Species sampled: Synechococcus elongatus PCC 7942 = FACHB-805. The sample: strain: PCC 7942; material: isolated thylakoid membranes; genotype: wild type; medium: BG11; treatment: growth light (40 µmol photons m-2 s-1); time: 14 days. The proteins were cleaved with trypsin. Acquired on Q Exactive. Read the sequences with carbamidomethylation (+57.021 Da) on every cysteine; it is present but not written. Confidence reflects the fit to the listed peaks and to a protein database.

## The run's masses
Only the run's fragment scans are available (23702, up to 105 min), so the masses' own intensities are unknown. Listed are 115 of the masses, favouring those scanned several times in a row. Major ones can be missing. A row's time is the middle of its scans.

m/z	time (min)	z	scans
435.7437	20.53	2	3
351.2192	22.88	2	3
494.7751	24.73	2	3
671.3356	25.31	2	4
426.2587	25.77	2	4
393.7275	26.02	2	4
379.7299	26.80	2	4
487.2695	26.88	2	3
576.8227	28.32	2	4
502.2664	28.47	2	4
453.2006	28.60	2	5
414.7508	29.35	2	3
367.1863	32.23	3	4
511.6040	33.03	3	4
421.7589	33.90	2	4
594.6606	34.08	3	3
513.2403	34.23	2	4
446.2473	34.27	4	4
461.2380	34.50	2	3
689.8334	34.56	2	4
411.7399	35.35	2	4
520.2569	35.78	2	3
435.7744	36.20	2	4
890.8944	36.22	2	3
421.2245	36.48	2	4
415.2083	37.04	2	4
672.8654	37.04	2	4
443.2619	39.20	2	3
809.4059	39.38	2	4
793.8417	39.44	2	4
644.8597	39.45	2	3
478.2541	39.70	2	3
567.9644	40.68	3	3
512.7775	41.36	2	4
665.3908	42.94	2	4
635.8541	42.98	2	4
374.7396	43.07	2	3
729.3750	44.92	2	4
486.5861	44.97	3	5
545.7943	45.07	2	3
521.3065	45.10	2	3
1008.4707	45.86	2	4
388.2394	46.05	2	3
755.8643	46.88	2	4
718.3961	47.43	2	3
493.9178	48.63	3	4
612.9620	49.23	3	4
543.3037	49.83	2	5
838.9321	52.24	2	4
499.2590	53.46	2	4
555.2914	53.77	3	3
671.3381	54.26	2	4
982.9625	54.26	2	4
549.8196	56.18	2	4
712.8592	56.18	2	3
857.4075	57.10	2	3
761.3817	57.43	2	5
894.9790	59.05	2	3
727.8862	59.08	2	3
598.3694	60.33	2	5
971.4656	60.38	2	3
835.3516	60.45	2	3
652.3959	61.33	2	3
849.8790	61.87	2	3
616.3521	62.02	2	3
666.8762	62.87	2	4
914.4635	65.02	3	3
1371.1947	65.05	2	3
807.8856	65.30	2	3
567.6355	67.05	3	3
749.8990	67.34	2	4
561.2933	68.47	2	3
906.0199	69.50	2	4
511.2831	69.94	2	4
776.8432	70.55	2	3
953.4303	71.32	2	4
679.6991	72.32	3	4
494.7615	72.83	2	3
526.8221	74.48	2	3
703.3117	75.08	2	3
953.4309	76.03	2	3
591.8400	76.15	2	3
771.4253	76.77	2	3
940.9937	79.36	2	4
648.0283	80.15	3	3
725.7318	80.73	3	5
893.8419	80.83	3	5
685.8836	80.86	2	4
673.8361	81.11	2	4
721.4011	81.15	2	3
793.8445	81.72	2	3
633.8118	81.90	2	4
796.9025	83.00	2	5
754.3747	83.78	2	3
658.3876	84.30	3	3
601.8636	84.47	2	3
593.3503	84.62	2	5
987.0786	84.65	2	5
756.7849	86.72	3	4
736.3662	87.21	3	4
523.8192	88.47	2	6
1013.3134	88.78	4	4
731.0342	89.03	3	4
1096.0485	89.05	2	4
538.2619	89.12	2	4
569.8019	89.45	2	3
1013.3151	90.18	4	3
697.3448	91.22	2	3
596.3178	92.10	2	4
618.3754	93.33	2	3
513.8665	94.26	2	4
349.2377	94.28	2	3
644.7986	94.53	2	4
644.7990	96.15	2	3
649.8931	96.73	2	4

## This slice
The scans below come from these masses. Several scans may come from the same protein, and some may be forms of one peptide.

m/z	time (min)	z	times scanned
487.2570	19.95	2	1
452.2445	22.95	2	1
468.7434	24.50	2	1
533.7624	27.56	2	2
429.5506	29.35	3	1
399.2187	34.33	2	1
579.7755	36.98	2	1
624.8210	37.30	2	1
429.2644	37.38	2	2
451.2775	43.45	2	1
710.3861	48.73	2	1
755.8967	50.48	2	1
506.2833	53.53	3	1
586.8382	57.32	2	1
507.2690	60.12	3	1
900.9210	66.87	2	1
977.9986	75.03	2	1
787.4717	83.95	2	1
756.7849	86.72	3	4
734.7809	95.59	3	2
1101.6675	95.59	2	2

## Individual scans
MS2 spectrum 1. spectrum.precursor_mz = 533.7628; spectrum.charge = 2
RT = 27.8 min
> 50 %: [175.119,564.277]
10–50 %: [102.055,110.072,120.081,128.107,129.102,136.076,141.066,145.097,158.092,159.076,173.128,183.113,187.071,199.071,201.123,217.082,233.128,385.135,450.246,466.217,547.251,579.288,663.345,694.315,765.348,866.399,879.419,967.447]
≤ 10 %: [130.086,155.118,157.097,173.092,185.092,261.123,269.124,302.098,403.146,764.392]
Putative peptide: VTTADEFQR
Confidence in the match: 99%
Source protein: Uncharacterized serine protease syc0938_d (syc0938_d, P05676)
Matched peaks: 102.055 -> immonium E | 120.081 -> immonium F | 158.092 -> y1-17 | 173.128 -> a2 | 175.119 -> y1 | 183.113 -> b2-18 | 201.123 -> b2 | 450.246 -> y3 | 579.288 -> y4 | 694.315 -> y5 | 765.348 -> y6 | 866.399 -> y7 | 967.447 -> y8

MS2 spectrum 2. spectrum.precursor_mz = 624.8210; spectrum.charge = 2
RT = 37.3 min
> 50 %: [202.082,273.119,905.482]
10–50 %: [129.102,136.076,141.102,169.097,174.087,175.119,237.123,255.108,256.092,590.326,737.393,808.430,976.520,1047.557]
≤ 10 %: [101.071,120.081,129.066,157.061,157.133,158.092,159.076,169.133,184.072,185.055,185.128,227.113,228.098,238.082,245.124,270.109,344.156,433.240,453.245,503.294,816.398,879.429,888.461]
Putative peptide: NSAAPAFSSLQR
Confidence in the match: 99%
Source protein: Na+/H+ antiporter (Synpcc7942_1264, Q31NS5)
Matched peaks: 101.071 -> immonium Q | 120.081 -> immonium F | 141.102 -> internal-AP-28 | 158.092 -> y1-17 | 159.076 -> internal-SA | 169.097 -> internal-AP | 174.087 -> a2 | 175.119 -> y1 | 184.072 -> b2-18 | 185.055 -> b2-17 | 202.082 -> b2 | 245.124 -> a3 | 255.108 -> b3-18 | 256.092 -> b3-17 | 273.119 -> b3 | 344.156 -> b4 | 453.245 -> y8(2+) | 503.294 -> y4 | 590.326 -> y5 | 737.393 -> y6 | 808.430 -> y7 | 888.461 -> y8-17 | 905.482 -> y8 | 976.520 -> y9 | 1047.557 -> y10

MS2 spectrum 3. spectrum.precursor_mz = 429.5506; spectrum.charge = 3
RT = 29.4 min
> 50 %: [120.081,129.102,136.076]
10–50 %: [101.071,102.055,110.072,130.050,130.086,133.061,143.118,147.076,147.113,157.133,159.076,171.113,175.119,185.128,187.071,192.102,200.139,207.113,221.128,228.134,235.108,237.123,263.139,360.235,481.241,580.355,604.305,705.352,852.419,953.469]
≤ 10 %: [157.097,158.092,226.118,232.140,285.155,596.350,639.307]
Putative peptide: VAYTFTEDGRK
Confidence in the match: 99%
Source protein: Large ribosomal subunit protein uL24 (rplX, Q31L18)
Matched peaks: 102.055 -> immonium E | 120.081 -> immonium F | 129.102 -> y1-18 | 130.086 -> y1-17 | 136.076 -> immonium Y | 143.118 -> a2 | 147.113 -> y1 | 171.113 -> b2 | 207.113 -> internal-AY-28 | 235.108 -> internal-AY | 360.235 -> y3 | 604.305 -> y5 | 705.352 -> y6 | 852.419 -> y7 | 953.469 -> y8

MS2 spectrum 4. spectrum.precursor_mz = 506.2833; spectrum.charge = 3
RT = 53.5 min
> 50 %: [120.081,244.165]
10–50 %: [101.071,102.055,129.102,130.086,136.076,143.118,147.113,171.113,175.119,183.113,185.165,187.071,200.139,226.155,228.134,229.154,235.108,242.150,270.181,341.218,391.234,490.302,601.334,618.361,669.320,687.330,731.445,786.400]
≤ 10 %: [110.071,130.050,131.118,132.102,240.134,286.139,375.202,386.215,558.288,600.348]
Putative peptide: DKGTVGEVLQVFPK
Confidence in the match: 99%
Source protein: Large ribosomal subunit protein uL24 (rplX, Q31L18)
Matched peaks: 101.071 -> immonium Q | 102.055 -> immonium E | 120.081 -> immonium F | 129.102 -> y1-18 | 130.086 -> y1-17 | 147.113 -> y1 | 187.071 -> internal-GE | 200.139 -> internal-QV-28 | 226.155 -> y2-18 | 228.134 -> internal-QV | 242.150 -> internal-LQ | 244.165 -> y2 | 286.139 -> internal-VGE | 341.218 -> internal-VLQ | 375.202 -> internal-QVF | 391.234 -> y3 | 490.302 -> y4 | 558.288 -> b6 | 601.334 -> y5-17 | 618.361 -> y5 | 669.320 -> b7-18 | 687.330 -> b7 | 731.445 -> y6 | 786.400 -> b8

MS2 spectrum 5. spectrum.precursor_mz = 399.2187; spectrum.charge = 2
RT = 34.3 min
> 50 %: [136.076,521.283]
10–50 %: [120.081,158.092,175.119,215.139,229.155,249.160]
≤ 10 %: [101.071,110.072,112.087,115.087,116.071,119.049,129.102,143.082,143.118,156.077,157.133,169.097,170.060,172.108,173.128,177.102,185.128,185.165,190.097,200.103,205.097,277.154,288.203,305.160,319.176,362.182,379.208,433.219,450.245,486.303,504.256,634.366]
Putative peptide: YIAAGFR
Confidence in the match: 99%
Source protein: Cyclic nucleotide-binding domain (cNMP-BD) protein (Synpcc7942_1905, Q31LY4)
Matched peaks: 112.087 -> immonium R-17 | 115.087 -> internal-AA-28 | 120.081 -> immonium F | 136.076 -> immonium Y | 143.082 -> internal-AA | 157.133 -> internal-IA-28 | 158.092 -> y1-17 | 175.119 -> y1 | 177.102 -> internal-GF-28 | 185.128 -> internal-IA | 200.103 -> internal-AAG | 205.097 -> internal-GF | 249.160 -> a2 | 277.154 -> b2 | 305.160 -> y2-17 | 362.182 -> y3-17 | 379.208 -> y3 | 433.219 -> y4-17 | 450.245 -> y4 | 504.256 -> y5-17 | 521.283 -> y5 | 634.366 -> y6

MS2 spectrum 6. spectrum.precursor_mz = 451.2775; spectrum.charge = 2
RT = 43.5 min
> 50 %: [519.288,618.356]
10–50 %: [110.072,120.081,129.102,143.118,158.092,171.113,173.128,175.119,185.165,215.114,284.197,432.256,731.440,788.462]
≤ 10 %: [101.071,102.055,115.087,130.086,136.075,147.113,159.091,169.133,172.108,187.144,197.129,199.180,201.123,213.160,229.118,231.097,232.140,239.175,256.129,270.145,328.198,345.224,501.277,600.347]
Putative peptide: LGIVSSLGR
Confidence in the match: 99%
Source protein: Uncharacterized serine protease syc0938_d (syc0938_d, P05676)
Matched peaks: 143.118 -> a2 | 158.092 -> y1-17 | 171.113 -> b2 | 173.128 -> internal-SL-28 | 175.119 -> y1 | 185.165 -> internal-IV-28 | 201.123 -> internal-SL | 213.160 -> internal-IV | 215.114 -> y2-17 | 232.140 -> y2 | 284.197 -> b3 | 328.198 -> y3-17 | 345.224 -> y3 | 432.256 -> y4 | 501.277 -> y5-18 | 519.288 -> y5 | 600.347 -> y6-18 | 618.356 -> y6 | 731.440 -> y7 | 788.462 -> y8

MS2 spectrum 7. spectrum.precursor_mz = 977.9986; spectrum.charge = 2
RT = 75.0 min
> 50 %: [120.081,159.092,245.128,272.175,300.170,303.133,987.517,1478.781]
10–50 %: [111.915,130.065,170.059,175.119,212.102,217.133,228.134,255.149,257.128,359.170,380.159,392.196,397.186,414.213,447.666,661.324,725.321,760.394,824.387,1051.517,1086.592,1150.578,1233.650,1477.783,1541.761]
Putative peptide: WLNPFFVNLVSSM(ox)QTR
Confidence in the match: 90%
Source protein: Na+/H+ antiporter (Synpcc7942_2359, Q31KN0)
Matched peaks: 120.081 -> immonium F | 159.092 -> immonium W | 175.119 -> y1 | 212.102 -> internal-NP | 217.133 -> internal-PF-28 | 228.134 -> internal-LN | 245.128 -> internal-PF | 272.175 -> a2 | 300.170 -> b2 | 359.170 -> internal-NPF | 392.196 -> internal-PFF | 397.186 -> b3-17 | 414.213 -> b3 | 661.324 -> y6-64 | 725.321 -> y6 | 760.394 -> y7-64 | 824.387 -> y7 | 987.517 -> y9-64 | 1051.517 -> y9 | 1086.592 -> y10-64 | 1150.578 -> y10 | 1233.650 -> y11-64 | 1477.783 -> y13-64 | 1478.781 -> y13-64 13C | 1541.761 -> y13

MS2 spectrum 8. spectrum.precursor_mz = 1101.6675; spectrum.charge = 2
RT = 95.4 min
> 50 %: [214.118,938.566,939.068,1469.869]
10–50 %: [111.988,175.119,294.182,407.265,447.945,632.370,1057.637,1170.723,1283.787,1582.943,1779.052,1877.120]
Putative peptide: VNLPPVLGELLGGVLVGTSVLR
Confidence in the match: 90%
Source protein: Na+/H+ antiporter (Synpcc7942_2359, Q31KN0)
Matched peaks: 175.119 -> y1 | 214.118 -> b2 | 294.182 -> internal-PPV | 407.265 -> internal-LPPV | 632.370 -> y6 | 938.566 -> y19(2+) | 939.068 -> y19(2+) 13C | 1057.637 -> y11 | 1170.723 -> y12 | 1283.787 -> y13 | 1469.869 -> y15 | 1582.943 -> y16 | 1779.052 -> y18

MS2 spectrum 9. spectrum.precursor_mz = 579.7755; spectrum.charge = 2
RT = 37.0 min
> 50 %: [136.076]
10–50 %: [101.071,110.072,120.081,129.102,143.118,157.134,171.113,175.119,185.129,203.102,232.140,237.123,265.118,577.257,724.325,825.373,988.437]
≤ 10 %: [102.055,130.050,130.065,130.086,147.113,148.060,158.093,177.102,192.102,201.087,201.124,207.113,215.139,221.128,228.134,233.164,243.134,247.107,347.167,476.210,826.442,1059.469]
Compared with scan 3, the neutral mass is about 128.09 Da lighter. Shared peaks include scan 3's b2. Shifted by that mass: that scan's y3 to 232.140 (y2 here), y5 to 476.210 (y4 here), y6 to 577.257 (y5 here), y7 to 724.325 (y6 here), y8 to 825.373 (y7 here).
Putative peptide: VAYTFTEDGR
Confidence in the match: 99%
Source protein: Large ribosomal subunit protein uL24 (rplX, Q31L18)
Matched peaks: 102.055 -> immonium E | 120.081 -> immonium F | 136.076 -> immonium Y | 143.118 -> a2 | 158.093 -> y1-17 | 171.113 -> b2 | 175.119 -> y1 | 232.140 -> y2 | 237.123 -> internal-YT-28 | 247.107 -> internal-YT-18 | 265.118 -> internal-YT | 347.167 -> y3 | 476.210 -> y4 | 577.257 -> y5 | 724.325 -> y6 | 825.373 -> y7 | 988.437 -> y8 | 1059.469 -> y9

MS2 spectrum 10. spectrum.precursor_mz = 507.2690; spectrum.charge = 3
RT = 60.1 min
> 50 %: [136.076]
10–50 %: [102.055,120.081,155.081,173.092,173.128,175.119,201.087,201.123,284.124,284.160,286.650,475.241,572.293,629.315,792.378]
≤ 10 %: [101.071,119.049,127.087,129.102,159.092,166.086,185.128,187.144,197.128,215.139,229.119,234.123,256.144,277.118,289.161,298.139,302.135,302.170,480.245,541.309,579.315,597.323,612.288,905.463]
Putative peptide: no peptide assigned

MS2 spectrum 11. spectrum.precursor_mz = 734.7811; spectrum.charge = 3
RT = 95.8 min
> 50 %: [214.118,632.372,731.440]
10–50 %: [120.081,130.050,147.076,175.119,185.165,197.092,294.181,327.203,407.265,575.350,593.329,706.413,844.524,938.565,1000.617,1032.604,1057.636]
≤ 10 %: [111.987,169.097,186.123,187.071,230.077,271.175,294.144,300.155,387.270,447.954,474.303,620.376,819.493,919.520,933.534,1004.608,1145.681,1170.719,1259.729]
The same neutral mass as scan 8, at another charge and at about the same time. Recurring here: that scan's b2, y1, y6, y11, y12 and y19(2+).
Putative peptide: VNLPPVLGELLGGVLVGTSVLR
Confidence in the match: 99%
Source protein: Na+/H+ antiporter (Synpcc7942_2359, Q31KN0)
Matched peaks: 175.119 -> y1 | 186.123 -> a2 | 187.071 -> internal-GE | 197.092 -> b2-17 | 214.118 -> b2 | 271.175 -> y2-17 | 294.181 -> internal-PPV | 300.155 -> internal-LGE | 327.203 -> b3 | 387.270 -> y3 | 407.265 -> internal-LPPV | 474.303 -> y4 | 575.350 -> y5 | 593.329 -> internal-PPVLGE | 620.376 -> b6 | 632.372 -> y6 | 731.440 -> y7 | 844.524 -> y8 | 919.520 -> b9 | 938.565 -> y19(2+) | 1000.617 -> y10 | 1004.608 -> a10 | 1032.604 -> b10 | 1057.636 -> y11 | 1145.681 -> b11 | 1170.719 -> y12 | 1259.729 -> b13

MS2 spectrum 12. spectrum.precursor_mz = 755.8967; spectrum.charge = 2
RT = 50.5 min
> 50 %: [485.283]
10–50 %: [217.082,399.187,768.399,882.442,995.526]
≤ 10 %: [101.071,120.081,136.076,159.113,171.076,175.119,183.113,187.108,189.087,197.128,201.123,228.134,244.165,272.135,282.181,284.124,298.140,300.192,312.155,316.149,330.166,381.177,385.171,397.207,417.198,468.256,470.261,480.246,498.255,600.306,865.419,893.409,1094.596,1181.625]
Putative peptide: TDLSVLNPADPVNR
Confidence in the match: 99%
Source protein: Na+/H+ antiporter (Synpcc7942_2359, Q31KN0)
Matched peaks: 159.113 -> internal-SV-28 | 175.119 -> y1 | 183.113 -> internal-LS-18 | 187.108 -> internal-SV | 189.087 -> a2 | 197.128 -> internal-PV | 201.123 -> internal-LS | 217.082 -> b2 | 228.134 -> internal-LN | 272.135 -> y2-17 | 282.181 -> internal-LSV-18 | 284.124 -> internal-PAD | 298.140 -> internal-DLS-18 | 300.192 -> internal-LSV | 312.155 -> b3-18 | 316.149 -> internal-DLS | 330.166 -> b3 | 381.177 -> internal-PADP | 399.187 -> b4-18 | 417.198 -> b4 | 468.256 -> y4-17 | 480.246 -> internal-PADPV | 485.283 -> y4 | 498.255 -> b5-18 | 600.306 -> y5 | 768.399 -> y7 | 865.419 -> y8-17 | 882.442 -> y8 | 995.526 -> y9 | 1094.596 -> y10 | 1181.625 -> y11

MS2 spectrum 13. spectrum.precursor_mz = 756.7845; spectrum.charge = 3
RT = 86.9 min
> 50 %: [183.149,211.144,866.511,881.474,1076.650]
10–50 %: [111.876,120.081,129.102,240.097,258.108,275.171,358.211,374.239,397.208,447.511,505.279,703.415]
Putative peptide: EQVKPLADVLVPIFFVVVGAK
Confidence in the match: 90%
Source protein: Na+/H+ antiporter (Synpcc7942_2359, Q31KN0)
Matched peaks: 120.081 -> immonium F | 129.102 -> y1-18 | 183.149 -> internal-PL-28 | 211.144 -> internal-PL | 240.097 -> b2-18 | 258.108 -> b2 | 275.171 -> y3 | 358.211 -> internal-PIF | 374.239 -> y4 | 397.208 -> internal-PLAD | 505.279 -> internal-PIFF | 703.415 -> internal-PIFFVV | 866.511 -> y8 | 881.474 -> b8 | 1076.650 -> y10

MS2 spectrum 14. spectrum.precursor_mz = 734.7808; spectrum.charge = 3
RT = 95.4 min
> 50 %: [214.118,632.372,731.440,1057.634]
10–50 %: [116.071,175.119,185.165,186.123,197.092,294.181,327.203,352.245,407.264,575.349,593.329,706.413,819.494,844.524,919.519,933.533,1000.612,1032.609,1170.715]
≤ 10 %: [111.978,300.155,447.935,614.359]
Same neutral mass as scan 8, at another charge and at about the same time. Recurring here: scan 8's b2, y1, y6, y11 and y12.
Putative peptide: VNLPPVLGELLGGVLVGTSVLR
Confidence in the match: 99%
Source protein: Na+/H+ antiporter (Synpcc7942_2359, Q31KN0)
Matched peaks: 175.119 -> y1 | 186.123 -> a2 | 197.092 -> b2-17 | 214.118 -> b2 | 294.181 -> internal-PPV | 300.155 -> internal-LGE | 327.203 -> b3 | 407.264 -> internal-LPPV | 575.349 -> y5 | 593.329 -> internal-PPVLGE | 614.359 -> y6-18 | 632.372 -> y6 | 731.440 -> y7 | 844.524 -> y8 | 919.519 -> b9 | 1000.612 -> y10 | 1032.609 -> b10 | 1057.634 -> y11 | 1170.715 -> y12

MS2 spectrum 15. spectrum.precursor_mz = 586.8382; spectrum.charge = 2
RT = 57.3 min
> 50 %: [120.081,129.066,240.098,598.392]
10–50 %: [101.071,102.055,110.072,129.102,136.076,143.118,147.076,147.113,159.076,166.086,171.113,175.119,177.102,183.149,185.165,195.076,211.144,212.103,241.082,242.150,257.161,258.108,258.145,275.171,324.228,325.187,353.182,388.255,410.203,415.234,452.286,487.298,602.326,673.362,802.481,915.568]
Putative peptide: EQLGFPLLQK
Confidence in the match: 99%
Source protein: Glycine--tRNA ligase alpha subunit (glyQ, Q31KD2)
Matched peaks: 101.071 -> immonium Q | 102.055 -> a1 | 120.081 -> immonium F | 129.102 -> y1-18 | 143.118 -> internal-LG-28 | 147.113 -> y1 | 171.113 -> internal-LG | 183.149 -> internal-PL-28 | 211.144 -> internal-PL | 240.098 -> b2-18 | 241.082 -> b2-17 | 242.150 -> internal-QL | 257.161 -> y2-18 | 258.108 -> b2 | 258.145 -> y2-17 | 275.171 -> y2 | 324.228 -> internal-PLL | 353.182 -> b3-18 | 388.255 -> y3 | 410.203 -> b4-18 | 415.234 -> internal-LGFP | 452.286 -> internal-PLLQ | 598.392 -> y5 | 802.481 -> y7 | 915.568 -> y8

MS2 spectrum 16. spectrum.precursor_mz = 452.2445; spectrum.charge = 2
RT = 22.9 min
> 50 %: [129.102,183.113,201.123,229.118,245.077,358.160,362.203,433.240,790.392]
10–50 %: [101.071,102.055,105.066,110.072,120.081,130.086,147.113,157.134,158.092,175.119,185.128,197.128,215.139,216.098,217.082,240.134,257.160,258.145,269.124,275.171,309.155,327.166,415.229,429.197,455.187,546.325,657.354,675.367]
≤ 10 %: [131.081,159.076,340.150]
Putative peptide: not identified

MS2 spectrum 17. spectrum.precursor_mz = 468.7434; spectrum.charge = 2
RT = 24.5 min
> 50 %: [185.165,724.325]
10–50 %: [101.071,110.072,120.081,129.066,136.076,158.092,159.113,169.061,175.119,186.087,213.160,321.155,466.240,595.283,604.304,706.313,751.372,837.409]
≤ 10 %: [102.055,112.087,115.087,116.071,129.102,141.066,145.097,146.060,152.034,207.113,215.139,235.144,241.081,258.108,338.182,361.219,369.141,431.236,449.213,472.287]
Putative peptide: VIEEQYR
Confidence in the match: 99%
Source protein: Cyclic nucleotide-binding domain (cNMP-BD) protein (Synpcc7942_1905, Q31LY4)
Matched peaks: 101.071 -> immonium Q | 102.055 -> immonium E | 112.087 -> immonium R-17 | 136.076 -> immonium Y | 158.092 -> y1-17 | 175.119 -> y1 | 185.165 -> a2 | 213.160 -> b2 | 258.108 -> internal-EQ | 321.155 -> y2-17 | 338.182 -> y2 | 449.213 -> y3-17 | 466.240 -> y3 | 595.283 -> y4 | 706.313 -> y5-18 | 724.325 -> y5 | 837.409 -> y6

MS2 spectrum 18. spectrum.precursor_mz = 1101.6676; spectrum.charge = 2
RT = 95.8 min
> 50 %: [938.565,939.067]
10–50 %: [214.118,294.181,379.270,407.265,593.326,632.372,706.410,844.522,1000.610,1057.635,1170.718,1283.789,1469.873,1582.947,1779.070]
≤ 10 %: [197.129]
Same neutral mass as scan 14, at another charge and at about the same time. Shared peaks include scan 14's b2, y6, y8, y10, y11 and y12.
Putative peptide: VNLPPVLGELLGGVLVGTSVLR
Confidence in the match: 99%
Source protein: Na+/H+ antiporter (Synpcc7942_2359, Q31KN0)
Matched peaks: 197.129 -> internal-PV | 214.118 -> b2 | 294.181 -> internal-PPV | 407.265 -> internal-LPPV | 593.326 -> internal-PPVLGE | 632.372 -> y6 | 844.522 -> y8 | 938.565 -> y19(2+) | 939.067 -> y19(2+) 13C | 1000.610 -> y10 | 1057.635 -> y11 | 1170.718 -> y12 | 1469.873 -> y15 | 1582.947 -> y16 | 1779.070 -> y18

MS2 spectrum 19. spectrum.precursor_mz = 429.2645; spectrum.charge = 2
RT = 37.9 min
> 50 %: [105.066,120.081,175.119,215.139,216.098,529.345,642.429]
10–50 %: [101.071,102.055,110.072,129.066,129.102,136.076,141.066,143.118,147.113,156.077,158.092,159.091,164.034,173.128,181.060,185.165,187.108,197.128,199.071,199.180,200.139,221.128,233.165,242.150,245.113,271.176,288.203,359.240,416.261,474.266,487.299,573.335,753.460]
Putative peptide: SQILQLR
Confidence in the match: 99%
Source protein: Cyclic nucleotide-binding domain (cNMP-BD) protein (Synpcc7942_1905, Q31LY4)
Matched peaks: 101.071 -> immonium Q | 158.092 -> y1-17 | 175.119 -> y1 | 199.071 -> b2-17 | 216.098 -> b2 | 271.176 -> y2-17 | 288.203 -> y2 | 416.261 -> y3 | 529.345 -> y4 | 642.429 -> y5 | 753.460 -> y6-17

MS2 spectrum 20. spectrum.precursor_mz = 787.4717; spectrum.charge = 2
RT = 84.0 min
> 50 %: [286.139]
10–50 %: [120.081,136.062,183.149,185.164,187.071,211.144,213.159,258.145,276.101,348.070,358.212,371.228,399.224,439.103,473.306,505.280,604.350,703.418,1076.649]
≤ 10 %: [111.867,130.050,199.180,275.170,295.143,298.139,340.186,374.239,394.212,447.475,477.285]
Compared with scan 13, this peptide measures about 694.40 Da lighter. Recurring here: that scan's y3, y4 and y10. Shifted by that mass: scan 13's b8 to 187.071 (b2 here).
Putative peptide: ADVLVPIFFVVVGAK
Confidence in the match: 99%
Source protein: Na+/H+ antiporter (Synpcc7942_2359, Q31KN0)
Matched peaks: 120.081 -> immonium F | 183.149 -> internal-PI-28 | 185.164 -> internal-VL-28 | 187.071 -> b2 | 211.144 -> internal-PI | 213.159 -> internal-VL | 258.145 -> a3 | 275.170 -> y3 | 286.139 -> b3 | 295.143 -> internal-FF | 358.212 -> internal-PIF | 371.228 -> a4 | 374.239 -> y4 | 394.212 -> internal-FFV | 399.224 -> b4 | 473.306 -> y5 | 505.280 -> internal-PIFF | 604.350 -> internal-PIFFV | 703.418 -> internal-PIFFVV | 1076.649 -> y10

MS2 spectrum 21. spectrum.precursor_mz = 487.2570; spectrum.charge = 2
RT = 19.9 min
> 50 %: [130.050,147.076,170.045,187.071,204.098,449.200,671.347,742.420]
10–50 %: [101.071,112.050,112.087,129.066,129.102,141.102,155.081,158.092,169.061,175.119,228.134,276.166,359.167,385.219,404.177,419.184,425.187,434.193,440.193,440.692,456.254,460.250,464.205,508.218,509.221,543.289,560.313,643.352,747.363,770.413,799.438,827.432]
Putative peptide: RVEASQVGQ
Confidence in the match: 99%
Source protein: Uncharacterized serine protease syc0938_d (syc0938_d, P05676)
Matched peaks: 101.071 -> immonium Q | 112.087 -> immonium R-17 | 129.066 -> y1-18 | 130.050 -> y1-17 | 147.076 -> y1 | 187.071 -> y2-17 | 204.098 -> y2 | 228.134 -> internal-QV | 385.219 -> b3 | 456.254 -> b4 | 543.289 -> b5 | 643.352 -> a6 | 671.347 -> b6 | 742.420 -> a7 | 770.413 -> b7 | 799.438 -> a8 | 827.432 -> b8

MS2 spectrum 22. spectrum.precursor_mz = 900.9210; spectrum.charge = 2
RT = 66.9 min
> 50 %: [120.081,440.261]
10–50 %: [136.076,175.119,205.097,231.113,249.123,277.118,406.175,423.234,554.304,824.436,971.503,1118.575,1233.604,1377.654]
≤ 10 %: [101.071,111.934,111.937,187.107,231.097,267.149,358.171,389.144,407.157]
Putative peptide: EFFGSDFFGNVNPPAR
Confidence in the match: 99%
Source protein: Uncharacterized serine protease syc0938_d (syc0938_d, P05676)
Matched peaks: 120.081 -> immonium F | 175.119 -> y1 | 205.097 -> internal-FG | 249.123 -> a2 | 277.118 -> b2 | 406.175 -> b3-18 | 407.157 -> internal-FGSD | 423.234 -> y4-17 | 440.261 -> y4 | 554.304 -> y5 | 824.436 -> y8 | 971.503 -> y9 | 1118.575 -> y10 | 1233.604 -> y11 | 1377.654 -> y13

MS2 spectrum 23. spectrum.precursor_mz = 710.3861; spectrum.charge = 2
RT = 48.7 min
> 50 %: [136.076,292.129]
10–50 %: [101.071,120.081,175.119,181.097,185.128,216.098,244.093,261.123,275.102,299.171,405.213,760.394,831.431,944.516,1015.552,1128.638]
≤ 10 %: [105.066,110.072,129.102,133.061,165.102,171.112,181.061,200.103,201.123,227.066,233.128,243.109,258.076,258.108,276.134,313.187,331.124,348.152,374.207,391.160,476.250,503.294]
Putative peptide: YQLAIAGAEQSLR
Confidence in the match: 99%
Source protein: Na+/H+ antiporter (Synpcc7942_1264, Q31NS5)
Matched peaks: 101.071 -> immonium Q | 136.076 -> immonium Y | 175.119 -> y1 | 185.128 -> internal-LA | 200.103 -> internal-AGA | 201.123 -> internal-SL | 216.098 -> internal-QS | 258.108 -> internal-EQ | 275.102 -> b2-17 | 292.129 -> b2 | 313.187 -> internal-QLA | 405.213 -> b3 | 476.250 -> b4 | 503.294 -> y4 | 760.394 -> y7 | 831.431 -> y8 | 944.516 -> y9 | 1015.552 -> y10 | 1128.638 -> y11

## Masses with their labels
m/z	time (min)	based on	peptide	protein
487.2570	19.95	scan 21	RVEASQVGQ	syc0938_d
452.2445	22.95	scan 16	unlabelled	-
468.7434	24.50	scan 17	VIEEQYR	Cyclic nucleotide-binding domain (cNMP-BD) protein (Q31LY4)
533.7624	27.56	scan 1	VTTADEFQR	syc0938_d
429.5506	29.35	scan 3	VAYTFTEDGRK	rplX
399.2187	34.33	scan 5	YIAAGFR	Cyclic nucleotide-binding domain (cNMP-BD) protein (Q31LY4)
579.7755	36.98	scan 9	VAYTFTEDGR	rplX
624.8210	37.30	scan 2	NSAAPAFSSLQR	Na+/H+ antiporter (Q31NS5)
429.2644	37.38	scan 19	SQILQLR	Cyclic nucleotide-binding domain (cNMP-BD) protein (Q31LY4)
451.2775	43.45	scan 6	LGIVSSLGR	syc0938_d
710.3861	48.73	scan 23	YQLAIAGAEQSLR	Na+/H+ antiporter (Q31NS5)
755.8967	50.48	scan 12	TDLSVLNPADPVNR	Na+/H+ antiporter (Q31KN0)
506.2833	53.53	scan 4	DKGTVGEVLQVFPK	rplX
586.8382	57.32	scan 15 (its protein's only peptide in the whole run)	EQLGFPLLQK	glyQ (rests on one peptide)
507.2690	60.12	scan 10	unlabelled	-
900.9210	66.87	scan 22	EFFGSDFFGNVNPPAR	syc0938_d
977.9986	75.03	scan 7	WLNPFFVNLVSSM(ox)QTR	Na+/H+ antiporter (Q31KN0)
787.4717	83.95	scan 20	ADVLVPIFFVVVGAK	Na+/H+ antiporter (Q31KN0)
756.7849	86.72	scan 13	EQVKPLADVLVPIFFVVVGAK	Na+/H+ antiporter (Q31KN0)
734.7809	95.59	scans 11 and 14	VNLPPVLGELLGGVLVGTSVLR	Na+/H+ antiporter (Q31KN0)
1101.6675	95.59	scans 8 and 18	VNLPPVLGELLGGVLVGTSVLR	Na+/H+ antiporter (Q31KN0)

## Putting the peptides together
- Scans 1, 6, 21 and 22: 4 peptides of Uncharacterized serine protease syc0938_d (syc0938_d, P05676). These scans cover residues 102-117, 216-224 and 364-381 of its 406 residues.
- Scans 2 and 23: 2 peptides of Na+/H+ antiporter (Synpcc7942_1264, Q31NS5). These scans cover residues 471-483 and 495-506 of its 547 residues.
- Scans 3, 4 and 9: 3 peptides of Large ribosomal subunit protein uL24 (rplX, Q31L18). These scans cover residues 26-39 and 91-101 of its 113 residues.
- Scans 5, 17 and 19: 3 peptides of Cyclic nucleotide-binding domain (cNMP-BD) protein (Synpcc7942_1905, Q31LY4). These scans cover residues 323-329, 350-356 and 652-658 of its 1000 residues.
- Scans 7, 8, 11, 12, 13, 14, 18 and 20: 5 peptides of Na+/H+ antiporter (Synpcc7942_2359, Q31KN0). These scans cover residues 56-77, 265-280 and 327-361 of its 460 residues.